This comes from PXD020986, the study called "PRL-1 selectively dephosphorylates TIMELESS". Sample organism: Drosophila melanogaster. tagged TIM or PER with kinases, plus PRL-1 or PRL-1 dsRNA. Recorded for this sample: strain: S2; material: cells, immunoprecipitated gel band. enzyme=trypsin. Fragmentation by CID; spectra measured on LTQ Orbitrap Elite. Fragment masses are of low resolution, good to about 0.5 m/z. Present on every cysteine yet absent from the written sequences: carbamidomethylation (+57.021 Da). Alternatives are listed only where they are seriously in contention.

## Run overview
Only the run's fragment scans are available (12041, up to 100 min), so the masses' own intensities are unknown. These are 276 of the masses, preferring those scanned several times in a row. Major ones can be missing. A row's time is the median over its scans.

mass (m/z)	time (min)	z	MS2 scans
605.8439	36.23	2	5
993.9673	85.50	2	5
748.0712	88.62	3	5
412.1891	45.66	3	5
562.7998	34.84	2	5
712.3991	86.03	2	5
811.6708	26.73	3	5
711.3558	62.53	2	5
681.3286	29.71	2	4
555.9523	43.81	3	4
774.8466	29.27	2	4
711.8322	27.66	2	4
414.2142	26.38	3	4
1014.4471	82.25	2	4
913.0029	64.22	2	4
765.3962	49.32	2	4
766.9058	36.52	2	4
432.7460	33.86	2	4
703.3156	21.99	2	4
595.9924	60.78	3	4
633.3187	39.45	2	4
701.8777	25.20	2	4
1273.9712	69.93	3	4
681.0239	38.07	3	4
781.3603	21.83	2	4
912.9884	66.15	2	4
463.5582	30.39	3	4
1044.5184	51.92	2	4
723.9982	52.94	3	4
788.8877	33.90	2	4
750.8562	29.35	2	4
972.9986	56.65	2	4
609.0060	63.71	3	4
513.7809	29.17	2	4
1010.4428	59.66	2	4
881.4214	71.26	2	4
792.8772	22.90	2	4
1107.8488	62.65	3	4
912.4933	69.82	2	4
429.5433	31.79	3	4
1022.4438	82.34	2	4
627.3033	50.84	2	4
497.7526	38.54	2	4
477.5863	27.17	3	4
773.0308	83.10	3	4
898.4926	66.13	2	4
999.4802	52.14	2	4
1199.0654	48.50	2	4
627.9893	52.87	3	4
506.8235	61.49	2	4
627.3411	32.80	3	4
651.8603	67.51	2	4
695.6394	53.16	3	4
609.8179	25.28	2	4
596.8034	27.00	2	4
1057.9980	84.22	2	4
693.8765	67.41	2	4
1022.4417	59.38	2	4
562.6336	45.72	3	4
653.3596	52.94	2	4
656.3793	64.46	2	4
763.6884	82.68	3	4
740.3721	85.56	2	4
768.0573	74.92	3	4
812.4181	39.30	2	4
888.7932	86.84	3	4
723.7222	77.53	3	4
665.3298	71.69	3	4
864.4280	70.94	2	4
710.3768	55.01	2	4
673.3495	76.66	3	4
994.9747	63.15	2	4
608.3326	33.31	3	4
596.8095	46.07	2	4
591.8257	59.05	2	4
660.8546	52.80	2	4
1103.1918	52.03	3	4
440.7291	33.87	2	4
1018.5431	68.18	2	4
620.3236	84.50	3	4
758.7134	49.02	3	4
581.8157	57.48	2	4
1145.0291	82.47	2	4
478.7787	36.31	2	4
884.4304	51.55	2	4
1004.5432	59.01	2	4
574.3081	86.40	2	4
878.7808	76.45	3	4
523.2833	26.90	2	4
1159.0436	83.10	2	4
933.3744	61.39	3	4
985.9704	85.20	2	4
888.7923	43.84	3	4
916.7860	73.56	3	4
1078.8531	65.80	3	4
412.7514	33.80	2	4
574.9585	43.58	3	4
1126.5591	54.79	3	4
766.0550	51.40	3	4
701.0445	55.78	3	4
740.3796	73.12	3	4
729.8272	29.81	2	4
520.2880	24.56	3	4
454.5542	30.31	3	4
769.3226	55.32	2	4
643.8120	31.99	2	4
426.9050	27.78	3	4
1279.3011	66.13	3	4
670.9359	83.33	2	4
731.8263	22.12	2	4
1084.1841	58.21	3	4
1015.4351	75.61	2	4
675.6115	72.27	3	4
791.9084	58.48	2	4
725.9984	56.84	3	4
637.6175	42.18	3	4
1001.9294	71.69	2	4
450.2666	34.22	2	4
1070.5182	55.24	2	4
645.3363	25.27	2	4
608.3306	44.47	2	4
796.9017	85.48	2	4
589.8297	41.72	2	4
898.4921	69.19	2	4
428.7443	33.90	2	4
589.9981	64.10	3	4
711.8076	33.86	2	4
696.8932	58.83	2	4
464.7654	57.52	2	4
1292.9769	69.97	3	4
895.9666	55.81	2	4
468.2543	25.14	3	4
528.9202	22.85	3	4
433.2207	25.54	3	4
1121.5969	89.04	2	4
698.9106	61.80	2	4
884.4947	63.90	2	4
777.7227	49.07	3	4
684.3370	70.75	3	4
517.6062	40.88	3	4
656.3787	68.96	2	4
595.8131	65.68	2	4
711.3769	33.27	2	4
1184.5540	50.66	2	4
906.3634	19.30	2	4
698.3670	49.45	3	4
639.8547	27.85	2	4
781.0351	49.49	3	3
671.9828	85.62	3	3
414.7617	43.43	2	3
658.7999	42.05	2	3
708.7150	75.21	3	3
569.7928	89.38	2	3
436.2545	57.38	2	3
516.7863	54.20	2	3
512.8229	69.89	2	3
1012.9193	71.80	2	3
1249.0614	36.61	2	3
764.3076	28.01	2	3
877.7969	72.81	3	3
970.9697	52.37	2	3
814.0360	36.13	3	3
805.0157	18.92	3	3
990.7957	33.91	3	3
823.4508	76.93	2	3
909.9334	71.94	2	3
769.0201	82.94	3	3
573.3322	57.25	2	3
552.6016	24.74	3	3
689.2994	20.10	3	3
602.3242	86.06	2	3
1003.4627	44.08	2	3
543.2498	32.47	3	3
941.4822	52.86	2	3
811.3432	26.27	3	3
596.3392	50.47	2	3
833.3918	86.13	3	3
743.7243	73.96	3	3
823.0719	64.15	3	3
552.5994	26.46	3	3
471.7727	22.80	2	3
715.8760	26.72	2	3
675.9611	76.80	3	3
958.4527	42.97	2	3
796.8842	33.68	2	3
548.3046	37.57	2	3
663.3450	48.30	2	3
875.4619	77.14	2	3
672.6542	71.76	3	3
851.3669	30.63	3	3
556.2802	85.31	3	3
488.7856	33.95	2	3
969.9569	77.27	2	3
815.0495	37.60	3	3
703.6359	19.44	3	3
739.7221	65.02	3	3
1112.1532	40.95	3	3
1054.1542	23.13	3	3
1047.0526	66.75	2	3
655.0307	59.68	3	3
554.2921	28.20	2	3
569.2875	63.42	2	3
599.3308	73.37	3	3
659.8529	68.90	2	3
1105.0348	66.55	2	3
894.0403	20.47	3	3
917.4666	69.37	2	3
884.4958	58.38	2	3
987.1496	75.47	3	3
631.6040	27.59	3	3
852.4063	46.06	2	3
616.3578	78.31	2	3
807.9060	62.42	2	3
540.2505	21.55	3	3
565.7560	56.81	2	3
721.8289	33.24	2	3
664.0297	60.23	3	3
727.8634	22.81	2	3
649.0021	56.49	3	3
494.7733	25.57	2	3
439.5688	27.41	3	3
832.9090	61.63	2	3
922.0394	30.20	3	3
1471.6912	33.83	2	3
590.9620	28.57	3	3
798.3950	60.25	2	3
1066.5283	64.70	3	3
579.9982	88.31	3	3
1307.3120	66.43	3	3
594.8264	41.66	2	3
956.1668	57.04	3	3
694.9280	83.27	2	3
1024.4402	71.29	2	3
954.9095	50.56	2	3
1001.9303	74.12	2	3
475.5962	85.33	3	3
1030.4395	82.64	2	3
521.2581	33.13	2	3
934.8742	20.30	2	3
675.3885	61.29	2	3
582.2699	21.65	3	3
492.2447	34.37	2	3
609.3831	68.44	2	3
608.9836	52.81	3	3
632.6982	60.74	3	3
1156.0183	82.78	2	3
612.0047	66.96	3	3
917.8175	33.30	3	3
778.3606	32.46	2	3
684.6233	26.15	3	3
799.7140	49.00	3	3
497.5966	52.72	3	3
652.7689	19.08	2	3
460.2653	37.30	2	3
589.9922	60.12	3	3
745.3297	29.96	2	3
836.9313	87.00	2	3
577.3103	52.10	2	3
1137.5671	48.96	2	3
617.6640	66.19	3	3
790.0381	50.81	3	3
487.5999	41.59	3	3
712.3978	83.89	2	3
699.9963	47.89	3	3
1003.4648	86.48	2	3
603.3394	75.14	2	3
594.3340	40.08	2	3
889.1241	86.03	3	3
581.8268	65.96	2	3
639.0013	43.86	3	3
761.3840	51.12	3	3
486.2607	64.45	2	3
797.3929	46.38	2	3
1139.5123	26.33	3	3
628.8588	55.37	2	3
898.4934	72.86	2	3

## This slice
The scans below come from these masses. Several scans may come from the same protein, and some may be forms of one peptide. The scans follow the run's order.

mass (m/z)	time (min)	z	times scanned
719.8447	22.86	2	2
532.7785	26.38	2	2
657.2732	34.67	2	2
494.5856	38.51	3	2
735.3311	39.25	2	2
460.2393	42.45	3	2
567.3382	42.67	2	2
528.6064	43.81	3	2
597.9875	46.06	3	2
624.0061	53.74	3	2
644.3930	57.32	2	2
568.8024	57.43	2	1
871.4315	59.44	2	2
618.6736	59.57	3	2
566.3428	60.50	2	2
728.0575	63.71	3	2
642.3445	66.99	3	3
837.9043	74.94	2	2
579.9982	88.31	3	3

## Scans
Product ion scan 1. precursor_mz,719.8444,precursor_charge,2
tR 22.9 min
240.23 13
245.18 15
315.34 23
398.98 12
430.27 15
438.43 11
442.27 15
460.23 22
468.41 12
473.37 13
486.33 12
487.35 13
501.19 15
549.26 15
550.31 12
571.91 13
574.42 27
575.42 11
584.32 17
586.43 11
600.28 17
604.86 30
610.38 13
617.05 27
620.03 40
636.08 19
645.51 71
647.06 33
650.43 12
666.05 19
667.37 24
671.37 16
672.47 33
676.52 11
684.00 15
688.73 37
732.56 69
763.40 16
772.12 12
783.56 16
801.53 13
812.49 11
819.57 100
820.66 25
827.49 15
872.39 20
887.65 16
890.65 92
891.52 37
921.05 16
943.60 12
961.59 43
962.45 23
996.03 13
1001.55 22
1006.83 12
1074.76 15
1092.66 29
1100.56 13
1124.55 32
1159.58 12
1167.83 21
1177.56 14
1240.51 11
Fragment assignments: y3 +APK (315.34), y5 +AT (487.35), y6 +S (574.42), y7 +A (645.51), y8 +S (732.56), y9 +S (819.57), y10 +A (890.65), y11 +A (961.59), y12 +M (1092.66), b6 (549.26), b13 (1124.55), y9-H2O (801.53), y11-H2O (943.60), b5-H2O (460.23), b14-H2O (1177.56), y6+i (575.42), y9+i (820.66), y10+i (891.52), y11+i (962.45)
Peptide call: TSSAMAASSASATAPK - 99%

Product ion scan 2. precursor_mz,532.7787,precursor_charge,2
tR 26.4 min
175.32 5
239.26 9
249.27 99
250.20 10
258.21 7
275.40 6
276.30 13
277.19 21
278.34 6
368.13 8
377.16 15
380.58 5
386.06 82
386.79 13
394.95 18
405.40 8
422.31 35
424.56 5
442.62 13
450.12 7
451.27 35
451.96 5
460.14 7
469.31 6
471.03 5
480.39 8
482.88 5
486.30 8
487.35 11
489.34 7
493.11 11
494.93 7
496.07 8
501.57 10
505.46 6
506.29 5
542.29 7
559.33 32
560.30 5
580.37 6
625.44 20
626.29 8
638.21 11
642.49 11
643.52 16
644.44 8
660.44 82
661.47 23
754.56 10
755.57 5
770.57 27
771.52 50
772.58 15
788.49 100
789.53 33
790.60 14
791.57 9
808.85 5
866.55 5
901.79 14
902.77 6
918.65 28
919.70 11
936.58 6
Fragment assignments: y2 +QK (275.40), y3 +F (422.31), y4 +H (559.33), y5 +T (660.44), y6 +Q (788.49), y6(2+) (394.95), y7 +L (901.79), y7(2+) (451.27), b2 +YL (277.19), b3 +Q (405.40), b5 +TH (643.52), b7 +FQ (918.65), y2-NH3 (258.21), y4-NH3 (542.29), y5-H2O (642.49), y6-H2O (770.57), b4-NH3 (489.34), b5-H2O (625.44), a2 (249.27), a3 (377.16), y4+i (560.30), b5-H2O+i (626.29), b5+i (644.44), y5+i (661.47), y6+i (789.53), y7+i (902.77), b7+i (919.70)
Peptide call: YLQTHFQK - 99%

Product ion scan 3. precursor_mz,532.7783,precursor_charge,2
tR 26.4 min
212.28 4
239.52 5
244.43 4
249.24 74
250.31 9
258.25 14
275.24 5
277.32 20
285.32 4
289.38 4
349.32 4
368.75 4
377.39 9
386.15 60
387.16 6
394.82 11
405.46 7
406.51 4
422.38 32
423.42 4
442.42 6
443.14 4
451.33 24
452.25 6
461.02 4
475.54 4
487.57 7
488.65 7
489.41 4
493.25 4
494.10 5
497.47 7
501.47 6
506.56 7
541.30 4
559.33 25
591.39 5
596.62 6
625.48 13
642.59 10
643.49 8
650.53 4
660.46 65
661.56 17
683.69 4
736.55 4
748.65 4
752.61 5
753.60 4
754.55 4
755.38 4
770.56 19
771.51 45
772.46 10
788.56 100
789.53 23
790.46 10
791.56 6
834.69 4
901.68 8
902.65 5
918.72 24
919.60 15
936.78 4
Same precursor as scan 2 and at about the same time. Recurring here: that scan's b7, y2, y3, y4, y5, y6, y6(2+) and y7.
Fragment assignments: y2 +QK (275.24), y3 +F (422.38), y4 +H (559.33), y5 +T (660.46), y6 +Q (788.56), y6(2+) (394.82), y7 +L (901.68), b2 +YL (277.32), b7 (918.72), y2-NH3 (258.25), y6-H2O (770.56), y6-NH3 (771.51), b5-H2O (625.48), a2 (249.24), a3 (377.39), y3+i (423.42), y5+i (661.56), y6-NH3+i (772.46), y6+i (789.53), y7+i (902.65), b7+i (919.60)
Peptide call: YLQTHFQK - 99%

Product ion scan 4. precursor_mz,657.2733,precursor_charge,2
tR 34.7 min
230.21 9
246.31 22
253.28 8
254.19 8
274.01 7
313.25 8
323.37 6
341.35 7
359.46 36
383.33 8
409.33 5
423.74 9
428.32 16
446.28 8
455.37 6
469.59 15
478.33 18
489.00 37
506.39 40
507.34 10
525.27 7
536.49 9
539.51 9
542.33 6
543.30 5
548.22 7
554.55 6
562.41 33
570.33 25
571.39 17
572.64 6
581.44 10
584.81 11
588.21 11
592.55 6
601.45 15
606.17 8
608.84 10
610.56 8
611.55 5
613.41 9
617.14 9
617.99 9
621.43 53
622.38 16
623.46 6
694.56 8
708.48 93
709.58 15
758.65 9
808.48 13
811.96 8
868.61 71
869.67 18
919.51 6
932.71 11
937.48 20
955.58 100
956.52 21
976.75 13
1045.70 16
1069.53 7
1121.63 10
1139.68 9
Fragment assignments: y2 +AR (246.31), y3 +L (359.46), y4 +F (506.39), y5 +D (621.43), y6 +S (708.48), y7 +C (868.61), y8 +S (955.58), y8(2+) (478.33), b3 +GDG (230.21), b5 +ES (446.28), b6 +C (606.17), b8 +SD (808.48), b11 +FLA (1139.68), y10-H2O(2+) (562.41), b5-H2O (428.32), b6-H2O (588.21), b9-H2O (937.48), b11-H2O (1121.63), y4+i (507.34), y5+i (622.38), y6+i (709.58), y7+i (869.67), y8+i (956.52)
Peptide call: GDGESCSDFLAR - 99%

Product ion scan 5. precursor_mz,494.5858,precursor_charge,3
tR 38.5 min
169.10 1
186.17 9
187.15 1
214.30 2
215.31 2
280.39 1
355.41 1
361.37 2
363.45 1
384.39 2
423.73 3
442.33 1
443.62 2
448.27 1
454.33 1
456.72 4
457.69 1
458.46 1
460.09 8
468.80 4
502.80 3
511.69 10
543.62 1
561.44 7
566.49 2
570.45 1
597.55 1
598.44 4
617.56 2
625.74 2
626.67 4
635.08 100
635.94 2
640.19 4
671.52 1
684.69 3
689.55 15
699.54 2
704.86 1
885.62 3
Fragment assignments: y5 (598.44), y6 +T (699.54), y7 +W (885.62), y7(2+) (443.62), y8(2+) +H (511.69), y9(2+) +V (561.44), y10(2+) +F (635.08), y10(3+) (423.73), y11(2+) +V (684.69), b2 +NV (214.30), b3 +F (361.37), a2 (186.17)
Peptide call: NVFVHWTSQAHR - 99%

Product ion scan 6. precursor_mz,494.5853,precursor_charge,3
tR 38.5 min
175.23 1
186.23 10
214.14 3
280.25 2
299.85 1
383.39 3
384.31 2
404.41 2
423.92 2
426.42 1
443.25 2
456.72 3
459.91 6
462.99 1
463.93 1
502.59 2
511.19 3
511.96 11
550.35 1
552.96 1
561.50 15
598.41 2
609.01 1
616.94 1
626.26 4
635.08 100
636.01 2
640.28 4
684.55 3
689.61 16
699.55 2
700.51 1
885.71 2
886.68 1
Same precursor as scan 5 and at about the same time. Recurring here: scan 5's b2, y8(2+), y9(2+), y10(2+), y10(3+) and y11(2+).
Fragment assignments: y3 +AHR (383.39), y4 +Q (511.19), y8(2+) (511.96), y9(2+) +V (561.50), y10(2+) +F (635.08), y10(3+) (423.92), y11(2+) +V (684.55), y11(3+) (456.72), b2 +NV (214.14), a2 (186.23)
Peptide call: NVFVHWTSQAHR - 99%

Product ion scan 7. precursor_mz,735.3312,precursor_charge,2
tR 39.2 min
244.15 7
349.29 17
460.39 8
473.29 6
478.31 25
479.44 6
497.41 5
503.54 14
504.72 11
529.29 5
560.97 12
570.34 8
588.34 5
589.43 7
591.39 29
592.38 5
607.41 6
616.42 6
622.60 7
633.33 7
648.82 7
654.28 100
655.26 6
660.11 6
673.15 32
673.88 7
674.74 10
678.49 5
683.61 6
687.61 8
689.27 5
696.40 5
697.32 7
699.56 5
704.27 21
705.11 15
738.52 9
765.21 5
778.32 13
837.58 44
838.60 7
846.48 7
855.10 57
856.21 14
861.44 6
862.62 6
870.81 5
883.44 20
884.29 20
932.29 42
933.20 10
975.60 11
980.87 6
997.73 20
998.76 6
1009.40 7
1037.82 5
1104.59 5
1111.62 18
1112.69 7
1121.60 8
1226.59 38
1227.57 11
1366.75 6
Fragment assignments: y3 +TTK (349.29), y4 +E (478.31), y5 +L (591.39), y6 +F (738.52), y7 +V (837.58), y8 +C (997.73), y9 +N (1111.62), y10 +D (1226.59), y11(2+) +E (678.49), b2 +NE (244.15), b4 +DN (473.29), b5 +C (633.33), b9 (1121.60), y4-H2O (460.39), b7-H2O (861.44), b9-NH3 (1104.59), y4+i (479.44), y5+i (592.38), y7+i (838.60), y8+i (998.76), y9+i (1112.69), y10+i (1227.57)
Peptide call: NEDNCVFLETTK - 99%

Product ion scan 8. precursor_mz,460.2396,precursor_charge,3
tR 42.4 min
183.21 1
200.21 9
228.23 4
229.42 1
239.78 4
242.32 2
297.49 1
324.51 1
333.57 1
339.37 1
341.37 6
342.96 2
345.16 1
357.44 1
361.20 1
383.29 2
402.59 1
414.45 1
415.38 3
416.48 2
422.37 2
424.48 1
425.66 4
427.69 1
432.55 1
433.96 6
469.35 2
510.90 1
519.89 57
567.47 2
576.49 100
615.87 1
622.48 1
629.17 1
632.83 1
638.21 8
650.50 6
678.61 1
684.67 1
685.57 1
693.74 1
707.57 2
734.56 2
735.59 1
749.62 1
Fragment assignments: y3(2+) +FRR (239.78), y7(2+) (433.96), y9(2+) +TA (519.89), y10(2+) +I (576.49), b2 +NL (228.23), b3 +I (341.37), a2 (200.21)
Peptide call: NLITATGDDFRR - 99%

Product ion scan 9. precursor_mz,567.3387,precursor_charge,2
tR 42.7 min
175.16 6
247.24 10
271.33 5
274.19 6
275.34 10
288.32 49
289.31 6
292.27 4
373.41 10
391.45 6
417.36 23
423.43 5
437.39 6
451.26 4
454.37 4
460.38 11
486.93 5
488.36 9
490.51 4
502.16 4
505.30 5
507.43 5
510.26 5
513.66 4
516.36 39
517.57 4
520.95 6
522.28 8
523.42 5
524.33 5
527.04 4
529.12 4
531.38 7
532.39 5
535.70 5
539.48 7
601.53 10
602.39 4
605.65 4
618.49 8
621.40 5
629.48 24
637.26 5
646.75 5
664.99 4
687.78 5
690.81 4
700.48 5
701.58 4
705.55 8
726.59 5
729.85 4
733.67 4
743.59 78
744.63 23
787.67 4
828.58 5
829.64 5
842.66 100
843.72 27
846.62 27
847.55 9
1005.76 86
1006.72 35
Fragment assignments: y1 +R (175.16), y2 +L (288.32), y3 +E (417.36), y4 +V (516.36), y5 +L (629.48), y6 +N (743.59), y7 +V (842.66), y8 +Y (1005.76), b2 +KY (292.27), b3 +V (391.45), b4 +N (505.30), b5 +L (618.49), b7 +VE (846.62), y2-NH3 (271.33), y6-NH3 (726.59), b2-H2O (274.19), b2-NH3 (275.34), b3-H2O (373.41), b4-NH3 (488.36), b5-NH3 (601.53), b6-NH3 (700.48), b7-H2O (828.58), b7-NH3 (829.64), b5-NH3+i (602.39), y6+i (744.63), y7+i (843.72), b7+i (847.55), y8+i (1006.72)
Peptide call: KYVNLVELR - 99%

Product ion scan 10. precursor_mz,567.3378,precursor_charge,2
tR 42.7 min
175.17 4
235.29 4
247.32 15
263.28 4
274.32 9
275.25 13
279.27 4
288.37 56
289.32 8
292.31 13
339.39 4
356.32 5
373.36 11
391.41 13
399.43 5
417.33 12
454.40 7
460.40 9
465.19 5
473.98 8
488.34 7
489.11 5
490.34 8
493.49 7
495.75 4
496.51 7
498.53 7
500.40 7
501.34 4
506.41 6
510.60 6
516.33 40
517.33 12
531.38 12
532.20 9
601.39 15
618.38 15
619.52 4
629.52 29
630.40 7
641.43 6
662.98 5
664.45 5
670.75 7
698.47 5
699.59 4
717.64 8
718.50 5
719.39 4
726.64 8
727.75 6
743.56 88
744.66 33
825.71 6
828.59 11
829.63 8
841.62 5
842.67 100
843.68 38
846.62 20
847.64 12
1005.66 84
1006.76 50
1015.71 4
The same precursor as scan 9 and at about the same time. Recurring here: that scan's y1, y2, y3, y4, y5, y6, y7 and y8.
Fragment assignments: y1 +R (175.17), y2 +L (288.37), y3 +E (417.33), y4 +V (516.33), y5 +L (629.52), y6 +N (743.56), y7 +V (842.67), y8 +Y (1005.66), b2 +KY (292.31), b3 +V (391.41), b5 +NL (618.38), b6 +V (717.64), b7 +E (846.62), y3-H2O (399.43), b2-H2O (274.32), b2-NH3 (275.25), b3-H2O (373.36), b4-NH3 (488.34), b5-NH3 (601.39), b7-H2O (828.59), y4+i (517.33), b5+i (619.52), y5+i (630.40), b6+i (718.50), y6+i (744.66), y7+i (843.68), b7+i (847.64), y8+i (1006.76)
Peptide call: KYVNLVELR - 99%

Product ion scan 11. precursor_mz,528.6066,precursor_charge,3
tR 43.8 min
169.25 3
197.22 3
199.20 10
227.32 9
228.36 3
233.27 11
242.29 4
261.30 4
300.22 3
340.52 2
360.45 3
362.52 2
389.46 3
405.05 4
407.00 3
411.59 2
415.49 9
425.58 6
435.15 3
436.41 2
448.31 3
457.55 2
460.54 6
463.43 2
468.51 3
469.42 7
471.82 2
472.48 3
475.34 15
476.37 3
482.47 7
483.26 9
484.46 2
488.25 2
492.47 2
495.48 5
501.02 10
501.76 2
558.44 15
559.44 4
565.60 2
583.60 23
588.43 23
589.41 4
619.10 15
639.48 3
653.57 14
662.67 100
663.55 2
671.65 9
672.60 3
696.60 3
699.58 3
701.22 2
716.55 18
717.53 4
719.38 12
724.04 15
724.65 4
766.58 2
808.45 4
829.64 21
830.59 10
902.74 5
Fragment assignments: y6 (558.44), y8 +HL (808.45), y8(2+) (405.05), y9(2+) +E (469.42), y11(2+) +VE (583.60), y12(2+) +A (619.10), y13(2+) +S (662.67), b2 +M[+15.9949]L (261.30), y2-NH3 (227.32), y5-H2O (483.26), a2 (233.27), y13-H2O(2+) or y7-H2O (653.57), b14(2+) or y14(2+) (719.38), y6+i (559.44)
Peptide call: M[+15.9949]LSAVEEHLGSLGPK - 99%

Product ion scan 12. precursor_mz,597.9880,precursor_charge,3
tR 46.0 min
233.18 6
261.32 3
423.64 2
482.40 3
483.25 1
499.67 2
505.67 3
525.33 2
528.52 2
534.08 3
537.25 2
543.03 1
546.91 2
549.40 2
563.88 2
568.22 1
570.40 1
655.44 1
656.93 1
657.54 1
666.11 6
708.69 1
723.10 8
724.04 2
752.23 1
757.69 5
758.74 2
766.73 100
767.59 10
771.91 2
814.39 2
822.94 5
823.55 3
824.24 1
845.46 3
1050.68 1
Fragment assignments: y4 (482.40), y7 +HLI (845.46), y7(2+) (423.64), y11(2+) (666.11), y12(2+) +N (723.10), y13(2+) +S (766.73), y14(2+) +L (822.94), b2 +FL (261.32), y13-H2O(2+) (757.69), a2 (233.18), y4+i (483.25)
Peptide call: FLSNEEQVHLIGHLR - 99%

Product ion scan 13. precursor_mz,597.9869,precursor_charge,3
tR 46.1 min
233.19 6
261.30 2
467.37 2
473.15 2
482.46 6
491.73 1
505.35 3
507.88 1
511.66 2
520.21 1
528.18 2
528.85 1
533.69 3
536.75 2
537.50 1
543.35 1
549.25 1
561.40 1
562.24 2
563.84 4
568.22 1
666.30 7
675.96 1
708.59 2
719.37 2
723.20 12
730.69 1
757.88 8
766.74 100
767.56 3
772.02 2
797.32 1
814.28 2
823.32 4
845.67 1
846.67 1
The same precursor as scan 12 and at about the same time. Recurring here: scan 12's b2, y4, y11(2+), y12(2+), y13(2+) and y14(2+).
Fragment assignments: y4 (482.46), y8(2+) (473.15), y11(2+) +EEQ (666.30), y12(2+) +N (723.20), y13(2+) +S (766.74), y14(2+) +L (823.32), b2 +FL (261.30), y14-H2O(2+) (814.28), a2 (233.19)
Peptide call: FLSNEEQVHLIGHLR - 99%

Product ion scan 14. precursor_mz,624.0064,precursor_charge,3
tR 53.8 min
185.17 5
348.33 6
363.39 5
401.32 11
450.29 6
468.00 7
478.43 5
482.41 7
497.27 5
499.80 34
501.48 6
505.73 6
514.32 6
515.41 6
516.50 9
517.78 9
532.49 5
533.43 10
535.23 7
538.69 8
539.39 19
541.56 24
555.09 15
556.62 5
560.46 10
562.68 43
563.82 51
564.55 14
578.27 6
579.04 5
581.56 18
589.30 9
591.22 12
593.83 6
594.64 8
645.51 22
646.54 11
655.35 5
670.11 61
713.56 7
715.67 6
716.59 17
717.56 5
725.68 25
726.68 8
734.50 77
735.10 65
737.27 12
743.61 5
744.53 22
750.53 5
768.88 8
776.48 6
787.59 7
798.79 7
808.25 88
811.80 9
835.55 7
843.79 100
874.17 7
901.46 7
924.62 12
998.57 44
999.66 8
Fragment assignments: y3 +LLR (401.32), y4 +D (516.50), y6 +AE (716.59), y7 +A (787.59), y8 +N (901.46), y9 +P (998.57), y9(2+) (499.80), y10(2+) +K (563.82), y12(2+) +LV (670.11), y13(2+) +E (734.50), y14(2+) +M[+15.9949] (808.25), y14(3+) (539.39), y15(2+) +A (843.79), b2 +AL (185.17), b5 +AM[+15.9949]E (532.49), b7 +LV (744.53), y10-H2O(2+) (555.09), y13-H2O(2+) (725.68), b5-H2O (514.32), y5 or b6 (645.51), y6+i (717.56), y9+i (999.66)
Peptide call: ALAM[+15.9949]ELVKPNAAEDLLR - 99%

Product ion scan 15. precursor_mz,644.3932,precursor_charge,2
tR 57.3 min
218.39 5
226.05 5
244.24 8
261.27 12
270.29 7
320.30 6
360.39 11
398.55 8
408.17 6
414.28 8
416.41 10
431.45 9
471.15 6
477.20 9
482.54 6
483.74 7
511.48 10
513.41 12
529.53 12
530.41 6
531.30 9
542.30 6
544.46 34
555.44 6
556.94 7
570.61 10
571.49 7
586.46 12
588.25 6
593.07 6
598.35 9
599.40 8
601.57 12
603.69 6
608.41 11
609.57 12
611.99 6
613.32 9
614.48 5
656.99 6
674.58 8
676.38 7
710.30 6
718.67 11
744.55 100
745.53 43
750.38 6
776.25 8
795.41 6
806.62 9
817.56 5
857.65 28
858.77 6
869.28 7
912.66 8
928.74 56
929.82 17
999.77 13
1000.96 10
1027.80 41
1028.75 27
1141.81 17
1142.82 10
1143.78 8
Fragment assignments: y2 +NK (261.27), y3 +V (360.39), y4 +A (431.45), y5 +I (544.46), y7 +FD (806.62), b2 +RI (270.29), b4 +VL (482.54), b6 +FD (744.55), b7 +I (857.65), b8 +A (928.74), b9 +V (1027.80), b10 +N (1141.81), y2-NH3 (244.24), y4-NH3 (414.28), a5 (601.57), a9 (999.77), b6+i (745.53), b7+i (858.77), b8+i (929.82), b9+i (1028.75), b10+i (1142.82)
Peptide call: RIVLFDIAVNK - 99%

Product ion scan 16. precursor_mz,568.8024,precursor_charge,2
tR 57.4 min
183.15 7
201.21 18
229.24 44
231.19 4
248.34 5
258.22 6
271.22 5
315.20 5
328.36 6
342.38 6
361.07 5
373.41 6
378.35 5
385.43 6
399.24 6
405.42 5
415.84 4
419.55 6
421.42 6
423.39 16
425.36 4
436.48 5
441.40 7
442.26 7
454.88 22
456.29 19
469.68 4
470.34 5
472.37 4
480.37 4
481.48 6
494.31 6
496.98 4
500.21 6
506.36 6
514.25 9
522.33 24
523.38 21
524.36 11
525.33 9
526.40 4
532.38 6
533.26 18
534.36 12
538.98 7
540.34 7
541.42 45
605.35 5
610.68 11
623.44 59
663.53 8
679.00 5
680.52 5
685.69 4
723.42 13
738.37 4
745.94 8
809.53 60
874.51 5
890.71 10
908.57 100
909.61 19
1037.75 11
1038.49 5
Fragment assignments: y3 +FEK (423.39), y4 +V (522.33), y5 +T (623.44), y6 +W (809.53), y7 +V (908.57), y7(2+) (454.88), y8 +E (1037.75), b2 +VE (229.24), b3 +V (328.36), b4 +W (514.25), y2-H2O (258.22), y5-H2O (605.35), a2 (201.21), y7+i (909.61)
Peptide call: VEVWTVFEK - 99%

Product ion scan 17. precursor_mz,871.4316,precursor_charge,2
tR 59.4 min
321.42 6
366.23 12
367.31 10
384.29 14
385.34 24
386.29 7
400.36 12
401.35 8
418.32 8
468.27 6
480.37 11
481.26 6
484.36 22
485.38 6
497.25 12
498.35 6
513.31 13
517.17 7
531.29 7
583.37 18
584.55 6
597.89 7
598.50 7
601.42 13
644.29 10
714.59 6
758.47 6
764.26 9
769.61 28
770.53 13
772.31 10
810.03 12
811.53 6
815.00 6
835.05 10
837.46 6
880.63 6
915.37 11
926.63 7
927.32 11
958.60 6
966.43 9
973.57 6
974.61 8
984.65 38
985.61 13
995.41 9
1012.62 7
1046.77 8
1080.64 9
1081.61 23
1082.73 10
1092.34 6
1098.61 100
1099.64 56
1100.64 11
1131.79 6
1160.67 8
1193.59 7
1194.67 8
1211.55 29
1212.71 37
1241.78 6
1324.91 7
Fragment assignments: y3 +THK (385.34), y10 (1098.61), y11 +L (1211.55), b6 (531.29), b7 +L (644.29), b8 +Q (772.31), y10-H2O (1080.64), y10-NH3 (1081.61), y11-H2O (1193.59), y11-NH3 (1194.67), b6-H2O (513.31), y3+i (386.29), y10-NH3+i (1082.73), y10+i (1099.64)
Peptide call: QGSSGNLQTNAKNGTHK - 40%; alternatively none of these - 60%

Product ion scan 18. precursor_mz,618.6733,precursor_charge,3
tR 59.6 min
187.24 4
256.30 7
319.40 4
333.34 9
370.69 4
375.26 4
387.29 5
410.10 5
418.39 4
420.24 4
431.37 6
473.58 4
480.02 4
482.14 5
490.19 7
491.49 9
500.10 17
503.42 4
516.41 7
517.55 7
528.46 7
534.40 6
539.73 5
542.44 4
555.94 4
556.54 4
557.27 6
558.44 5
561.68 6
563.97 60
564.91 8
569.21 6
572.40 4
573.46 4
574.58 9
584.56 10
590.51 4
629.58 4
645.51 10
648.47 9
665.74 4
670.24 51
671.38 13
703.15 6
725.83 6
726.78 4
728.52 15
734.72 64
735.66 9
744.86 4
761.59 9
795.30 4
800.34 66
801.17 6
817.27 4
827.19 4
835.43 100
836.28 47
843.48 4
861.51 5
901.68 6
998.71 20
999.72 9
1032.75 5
Relative to scan 14, the neutral mass is about 16.00 Da lighter. Recurring here: scan 14's y8, y9, y9(2+), y10(2+) and y13(2+). Moved by the same mass, divided by the ion's charge: scan 14's b7 to 728.52, y14(2+) to 800.34, y15(2+) to 835.43.
Fragment assignments: y5 (645.51), y8 +NAA (901.68), y9 +P (998.71), y9(2+) (500.10), y10(2+) +K (563.97), y13(2+) +ELV (734.72), y14(2+) +M (800.34), y15(2+) +A (835.43), b3 +ALA (256.30), b4 +M (387.29), b6 +EL (629.58), b7 +V (728.52), b10(2+) +KPN (534.40), y12(2+) or b13(2+) (670.24), y9+i (999.72)
Peptide call: ALAMELVKPNAAEDLLR - 99%

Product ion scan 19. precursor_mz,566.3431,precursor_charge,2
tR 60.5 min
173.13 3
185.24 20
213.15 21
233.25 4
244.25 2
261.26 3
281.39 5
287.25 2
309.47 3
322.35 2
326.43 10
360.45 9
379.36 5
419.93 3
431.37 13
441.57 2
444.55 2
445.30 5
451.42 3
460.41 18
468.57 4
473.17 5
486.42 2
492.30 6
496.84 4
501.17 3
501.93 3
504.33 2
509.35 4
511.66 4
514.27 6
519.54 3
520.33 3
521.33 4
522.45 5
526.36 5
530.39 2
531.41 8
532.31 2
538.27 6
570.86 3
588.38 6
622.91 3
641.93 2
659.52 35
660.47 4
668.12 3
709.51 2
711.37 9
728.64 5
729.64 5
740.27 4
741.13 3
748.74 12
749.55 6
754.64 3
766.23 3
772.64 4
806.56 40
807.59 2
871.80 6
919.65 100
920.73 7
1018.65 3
Compared with scan 15, this peptide measures about 156.10 Da lighter. Shared peaks include scan 15's y2, y3, y4 and y7. Moved by the same mass: that scan's b4 to 326.43 (b3 here), b6 to 588.38 (b5 here), b8 to 772.64 (b7 here), b9 to 871.80 (b8 here).
Fragment assignments: y2 +NK (261.26), y3 +V (360.45), y4 +A (431.37), y6 +DI (659.52), y7 +F (806.56), y8 +L (919.65), y8(2+) (460.41), y9 +V (1018.65), b2 +IV (213.15), b3 +L (326.43), b5 +FD (588.38), b7 +IA (772.64), b8 +V (871.80), y2-NH3 (244.25), b7-H2O (754.64), a2 (185.24), y6+i (660.47), y7+i (807.59), y8+i (920.73)
Peptide call: IVLFDIAVNK - 99%

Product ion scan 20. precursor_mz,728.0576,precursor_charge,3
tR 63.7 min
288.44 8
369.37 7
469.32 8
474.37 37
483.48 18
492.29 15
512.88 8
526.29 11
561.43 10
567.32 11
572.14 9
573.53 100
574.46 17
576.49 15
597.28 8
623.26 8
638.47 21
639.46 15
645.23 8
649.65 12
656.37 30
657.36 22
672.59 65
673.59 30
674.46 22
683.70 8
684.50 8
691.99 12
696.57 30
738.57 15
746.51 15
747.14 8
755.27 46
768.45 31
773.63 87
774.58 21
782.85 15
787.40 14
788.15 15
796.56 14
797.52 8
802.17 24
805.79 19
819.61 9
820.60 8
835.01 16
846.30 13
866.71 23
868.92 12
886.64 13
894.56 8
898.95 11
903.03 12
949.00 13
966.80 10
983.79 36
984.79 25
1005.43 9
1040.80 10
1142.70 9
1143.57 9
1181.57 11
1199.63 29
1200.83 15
Fragment assignments: y2 +LR (288.44), y4 +SV (474.37), y5 +V (573.53), y6 +V (672.59), y7 +T (773.63), y8 +L (886.64), y9 +P (983.79), y10 +G (1040.80), y14(2+) (755.27), y15(2+) +E (819.61), b10 (1142.70), b10(2+) (572.14), b11 +G (1199.63), b15(2+) (805.79), b6-H2O (656.37), b13-H2O(2+) (696.57), b15-H2O(2+) (796.56), y17(2+) or b17(2+) (898.95), y5+i (574.46), y6+i (673.59), y7+i (774.58), y9+i (984.79)
Peptide call: EKEASEPIEEGPLTVVSVLR - 99%

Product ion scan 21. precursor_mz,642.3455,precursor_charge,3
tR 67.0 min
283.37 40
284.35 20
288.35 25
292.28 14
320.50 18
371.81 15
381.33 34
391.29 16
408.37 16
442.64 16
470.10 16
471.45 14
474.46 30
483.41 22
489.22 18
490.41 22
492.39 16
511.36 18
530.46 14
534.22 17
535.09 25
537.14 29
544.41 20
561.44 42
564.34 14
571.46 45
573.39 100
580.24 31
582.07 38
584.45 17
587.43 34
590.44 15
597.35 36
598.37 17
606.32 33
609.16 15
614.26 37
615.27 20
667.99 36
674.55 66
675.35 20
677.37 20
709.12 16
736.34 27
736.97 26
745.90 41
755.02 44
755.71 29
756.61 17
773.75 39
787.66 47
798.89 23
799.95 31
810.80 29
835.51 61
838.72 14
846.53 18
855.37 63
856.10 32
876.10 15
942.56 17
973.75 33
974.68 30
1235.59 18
Relative to scan 20, the neutral mass is about 257.14 Da lighter. The peaks in common include scan 20's y2, y4, y5, y7 and y14(2+). Moved by the same mass: scan 20's b11 to 942.56 (b9 here).
Fragment assignments: y2 +LR (288.35), y4 +SV (474.46), y5 +V (573.39), y7 +TV (773.75), y9(2+) +PL (492.39), y14(2+) (755.02), b9 (942.56), b17(2+) (876.10), b10-H2O(2+) (511.36), b13-H2O(2+) (667.99), b16-H2O(2+) or y15-H2O(2+) (810.80)
Peptide call: EASEPIEEGPLTVVSVLR - 90%

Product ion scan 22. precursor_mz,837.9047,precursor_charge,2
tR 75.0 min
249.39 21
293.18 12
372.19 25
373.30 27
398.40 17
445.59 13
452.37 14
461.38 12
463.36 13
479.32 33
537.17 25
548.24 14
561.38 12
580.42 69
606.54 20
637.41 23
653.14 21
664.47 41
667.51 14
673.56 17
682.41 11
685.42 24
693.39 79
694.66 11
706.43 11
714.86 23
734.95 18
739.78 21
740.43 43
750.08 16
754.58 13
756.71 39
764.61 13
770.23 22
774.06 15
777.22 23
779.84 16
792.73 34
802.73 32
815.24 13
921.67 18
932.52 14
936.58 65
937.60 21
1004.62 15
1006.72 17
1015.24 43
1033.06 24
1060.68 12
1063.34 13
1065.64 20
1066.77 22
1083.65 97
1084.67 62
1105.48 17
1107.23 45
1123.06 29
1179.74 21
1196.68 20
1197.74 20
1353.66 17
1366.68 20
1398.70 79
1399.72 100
Fragment assignments: y4 (580.42), y5 +L (693.39), y7 +NE (936.58), y8 +F (1083.65), y9 +I (1196.68), y11 +SD (1398.70), y12(2+) +I (756.71), b4 (479.32), b11 (1353.66), y8-H2O (1065.64), b4-H2O (461.38), a2 (249.39), y7+i (937.60), y8+i (1084.67)
Peptide call: YISDIFNELEEFR - 99%

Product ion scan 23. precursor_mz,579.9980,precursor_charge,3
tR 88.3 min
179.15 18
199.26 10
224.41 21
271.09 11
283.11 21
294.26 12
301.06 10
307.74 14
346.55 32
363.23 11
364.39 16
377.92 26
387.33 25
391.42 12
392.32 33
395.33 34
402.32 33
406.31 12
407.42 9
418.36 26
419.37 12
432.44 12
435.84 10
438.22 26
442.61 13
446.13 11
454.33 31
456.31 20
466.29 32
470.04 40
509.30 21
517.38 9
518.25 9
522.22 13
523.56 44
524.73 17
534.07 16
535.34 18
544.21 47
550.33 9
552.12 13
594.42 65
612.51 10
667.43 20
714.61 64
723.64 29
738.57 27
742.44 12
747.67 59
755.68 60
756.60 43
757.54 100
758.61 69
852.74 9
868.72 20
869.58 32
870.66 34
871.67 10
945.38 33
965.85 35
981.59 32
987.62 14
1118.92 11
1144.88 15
Fragment assignments: y2 +FK (294.26), y3 +T (395.33), y4 +A (466.29), y5 +Q (594.42), y6 +Y (757.54), y7 +I (870.66), y7(2+) (435.84), b7 (755.68), b8 +I (868.72), b9 +I (981.59), b10 +Y (1144.88), a2 (199.26), y7+i (871.67)
Peptide call: LITNIAEIIYQATFK - 99%

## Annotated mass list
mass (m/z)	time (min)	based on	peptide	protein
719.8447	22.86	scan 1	TSSAMAASSASATAPK	CG7065
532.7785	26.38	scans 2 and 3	YLQTHFQK	CG7065
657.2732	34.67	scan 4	GDGESCSDFLAR	CG7065
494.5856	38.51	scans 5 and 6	NVFVHWTSQAHR	CG7065
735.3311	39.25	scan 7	NEDNCVFLETTK	CG7065
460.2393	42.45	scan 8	NLITATGDDFRR	CG7065
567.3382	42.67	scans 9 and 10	KYVNLVELR	CG7065
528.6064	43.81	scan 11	M[+15.9949]LSAVEEHLGSLGPK	CG7065
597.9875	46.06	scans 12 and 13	FLSNEEQVHLIGHLR	CG7065
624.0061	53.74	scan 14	ALAM[+15.9949]ELVKPNAAEDLLR	CG7065
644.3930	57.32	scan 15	RIVLFDIAVNK	CG7065
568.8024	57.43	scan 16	VEVWTVFEK	salsa
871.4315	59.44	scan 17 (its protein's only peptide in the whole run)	QGSSGNLQTNAKNGTHK (only a guess)	GlyT, if the peptide is right (rests on one peptide)
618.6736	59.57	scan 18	ALAMELVKPNAAEDLLR	CG7065
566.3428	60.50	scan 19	IVLFDIAVNK	CG7065
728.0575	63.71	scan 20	EKEASEPIEEGPLTVVSVLR	CG7065
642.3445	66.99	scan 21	EASEPIEEGPLTVVSVLR	CG7065
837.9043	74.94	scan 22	YISDIFNELEEFR	salsa
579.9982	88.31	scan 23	LITNIAEIIYQATFK	CG7065

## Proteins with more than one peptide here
- Scans 1, 2, 3, 4, 5, 6, 7, 8, 9, 10, 11, 12, 13, 14, 15, 18, 19, 20, 21 and 23: 15 peptides of Uncharacterized protein CG7065 (CG7065, Q7YZA2). These scans cover residues 67-78, 81-88, 126-137, 348-358, 585-619, 627-655, 679-693, 850-864, 879-899 and 924-939 of its 1231 residues.
- Scans 16 and 22: 2 peptides of RNA helicase aquarius (salsa, Q7KSN8). These scans cover residues 121-129 and 1016-1028 of its 1486 residues.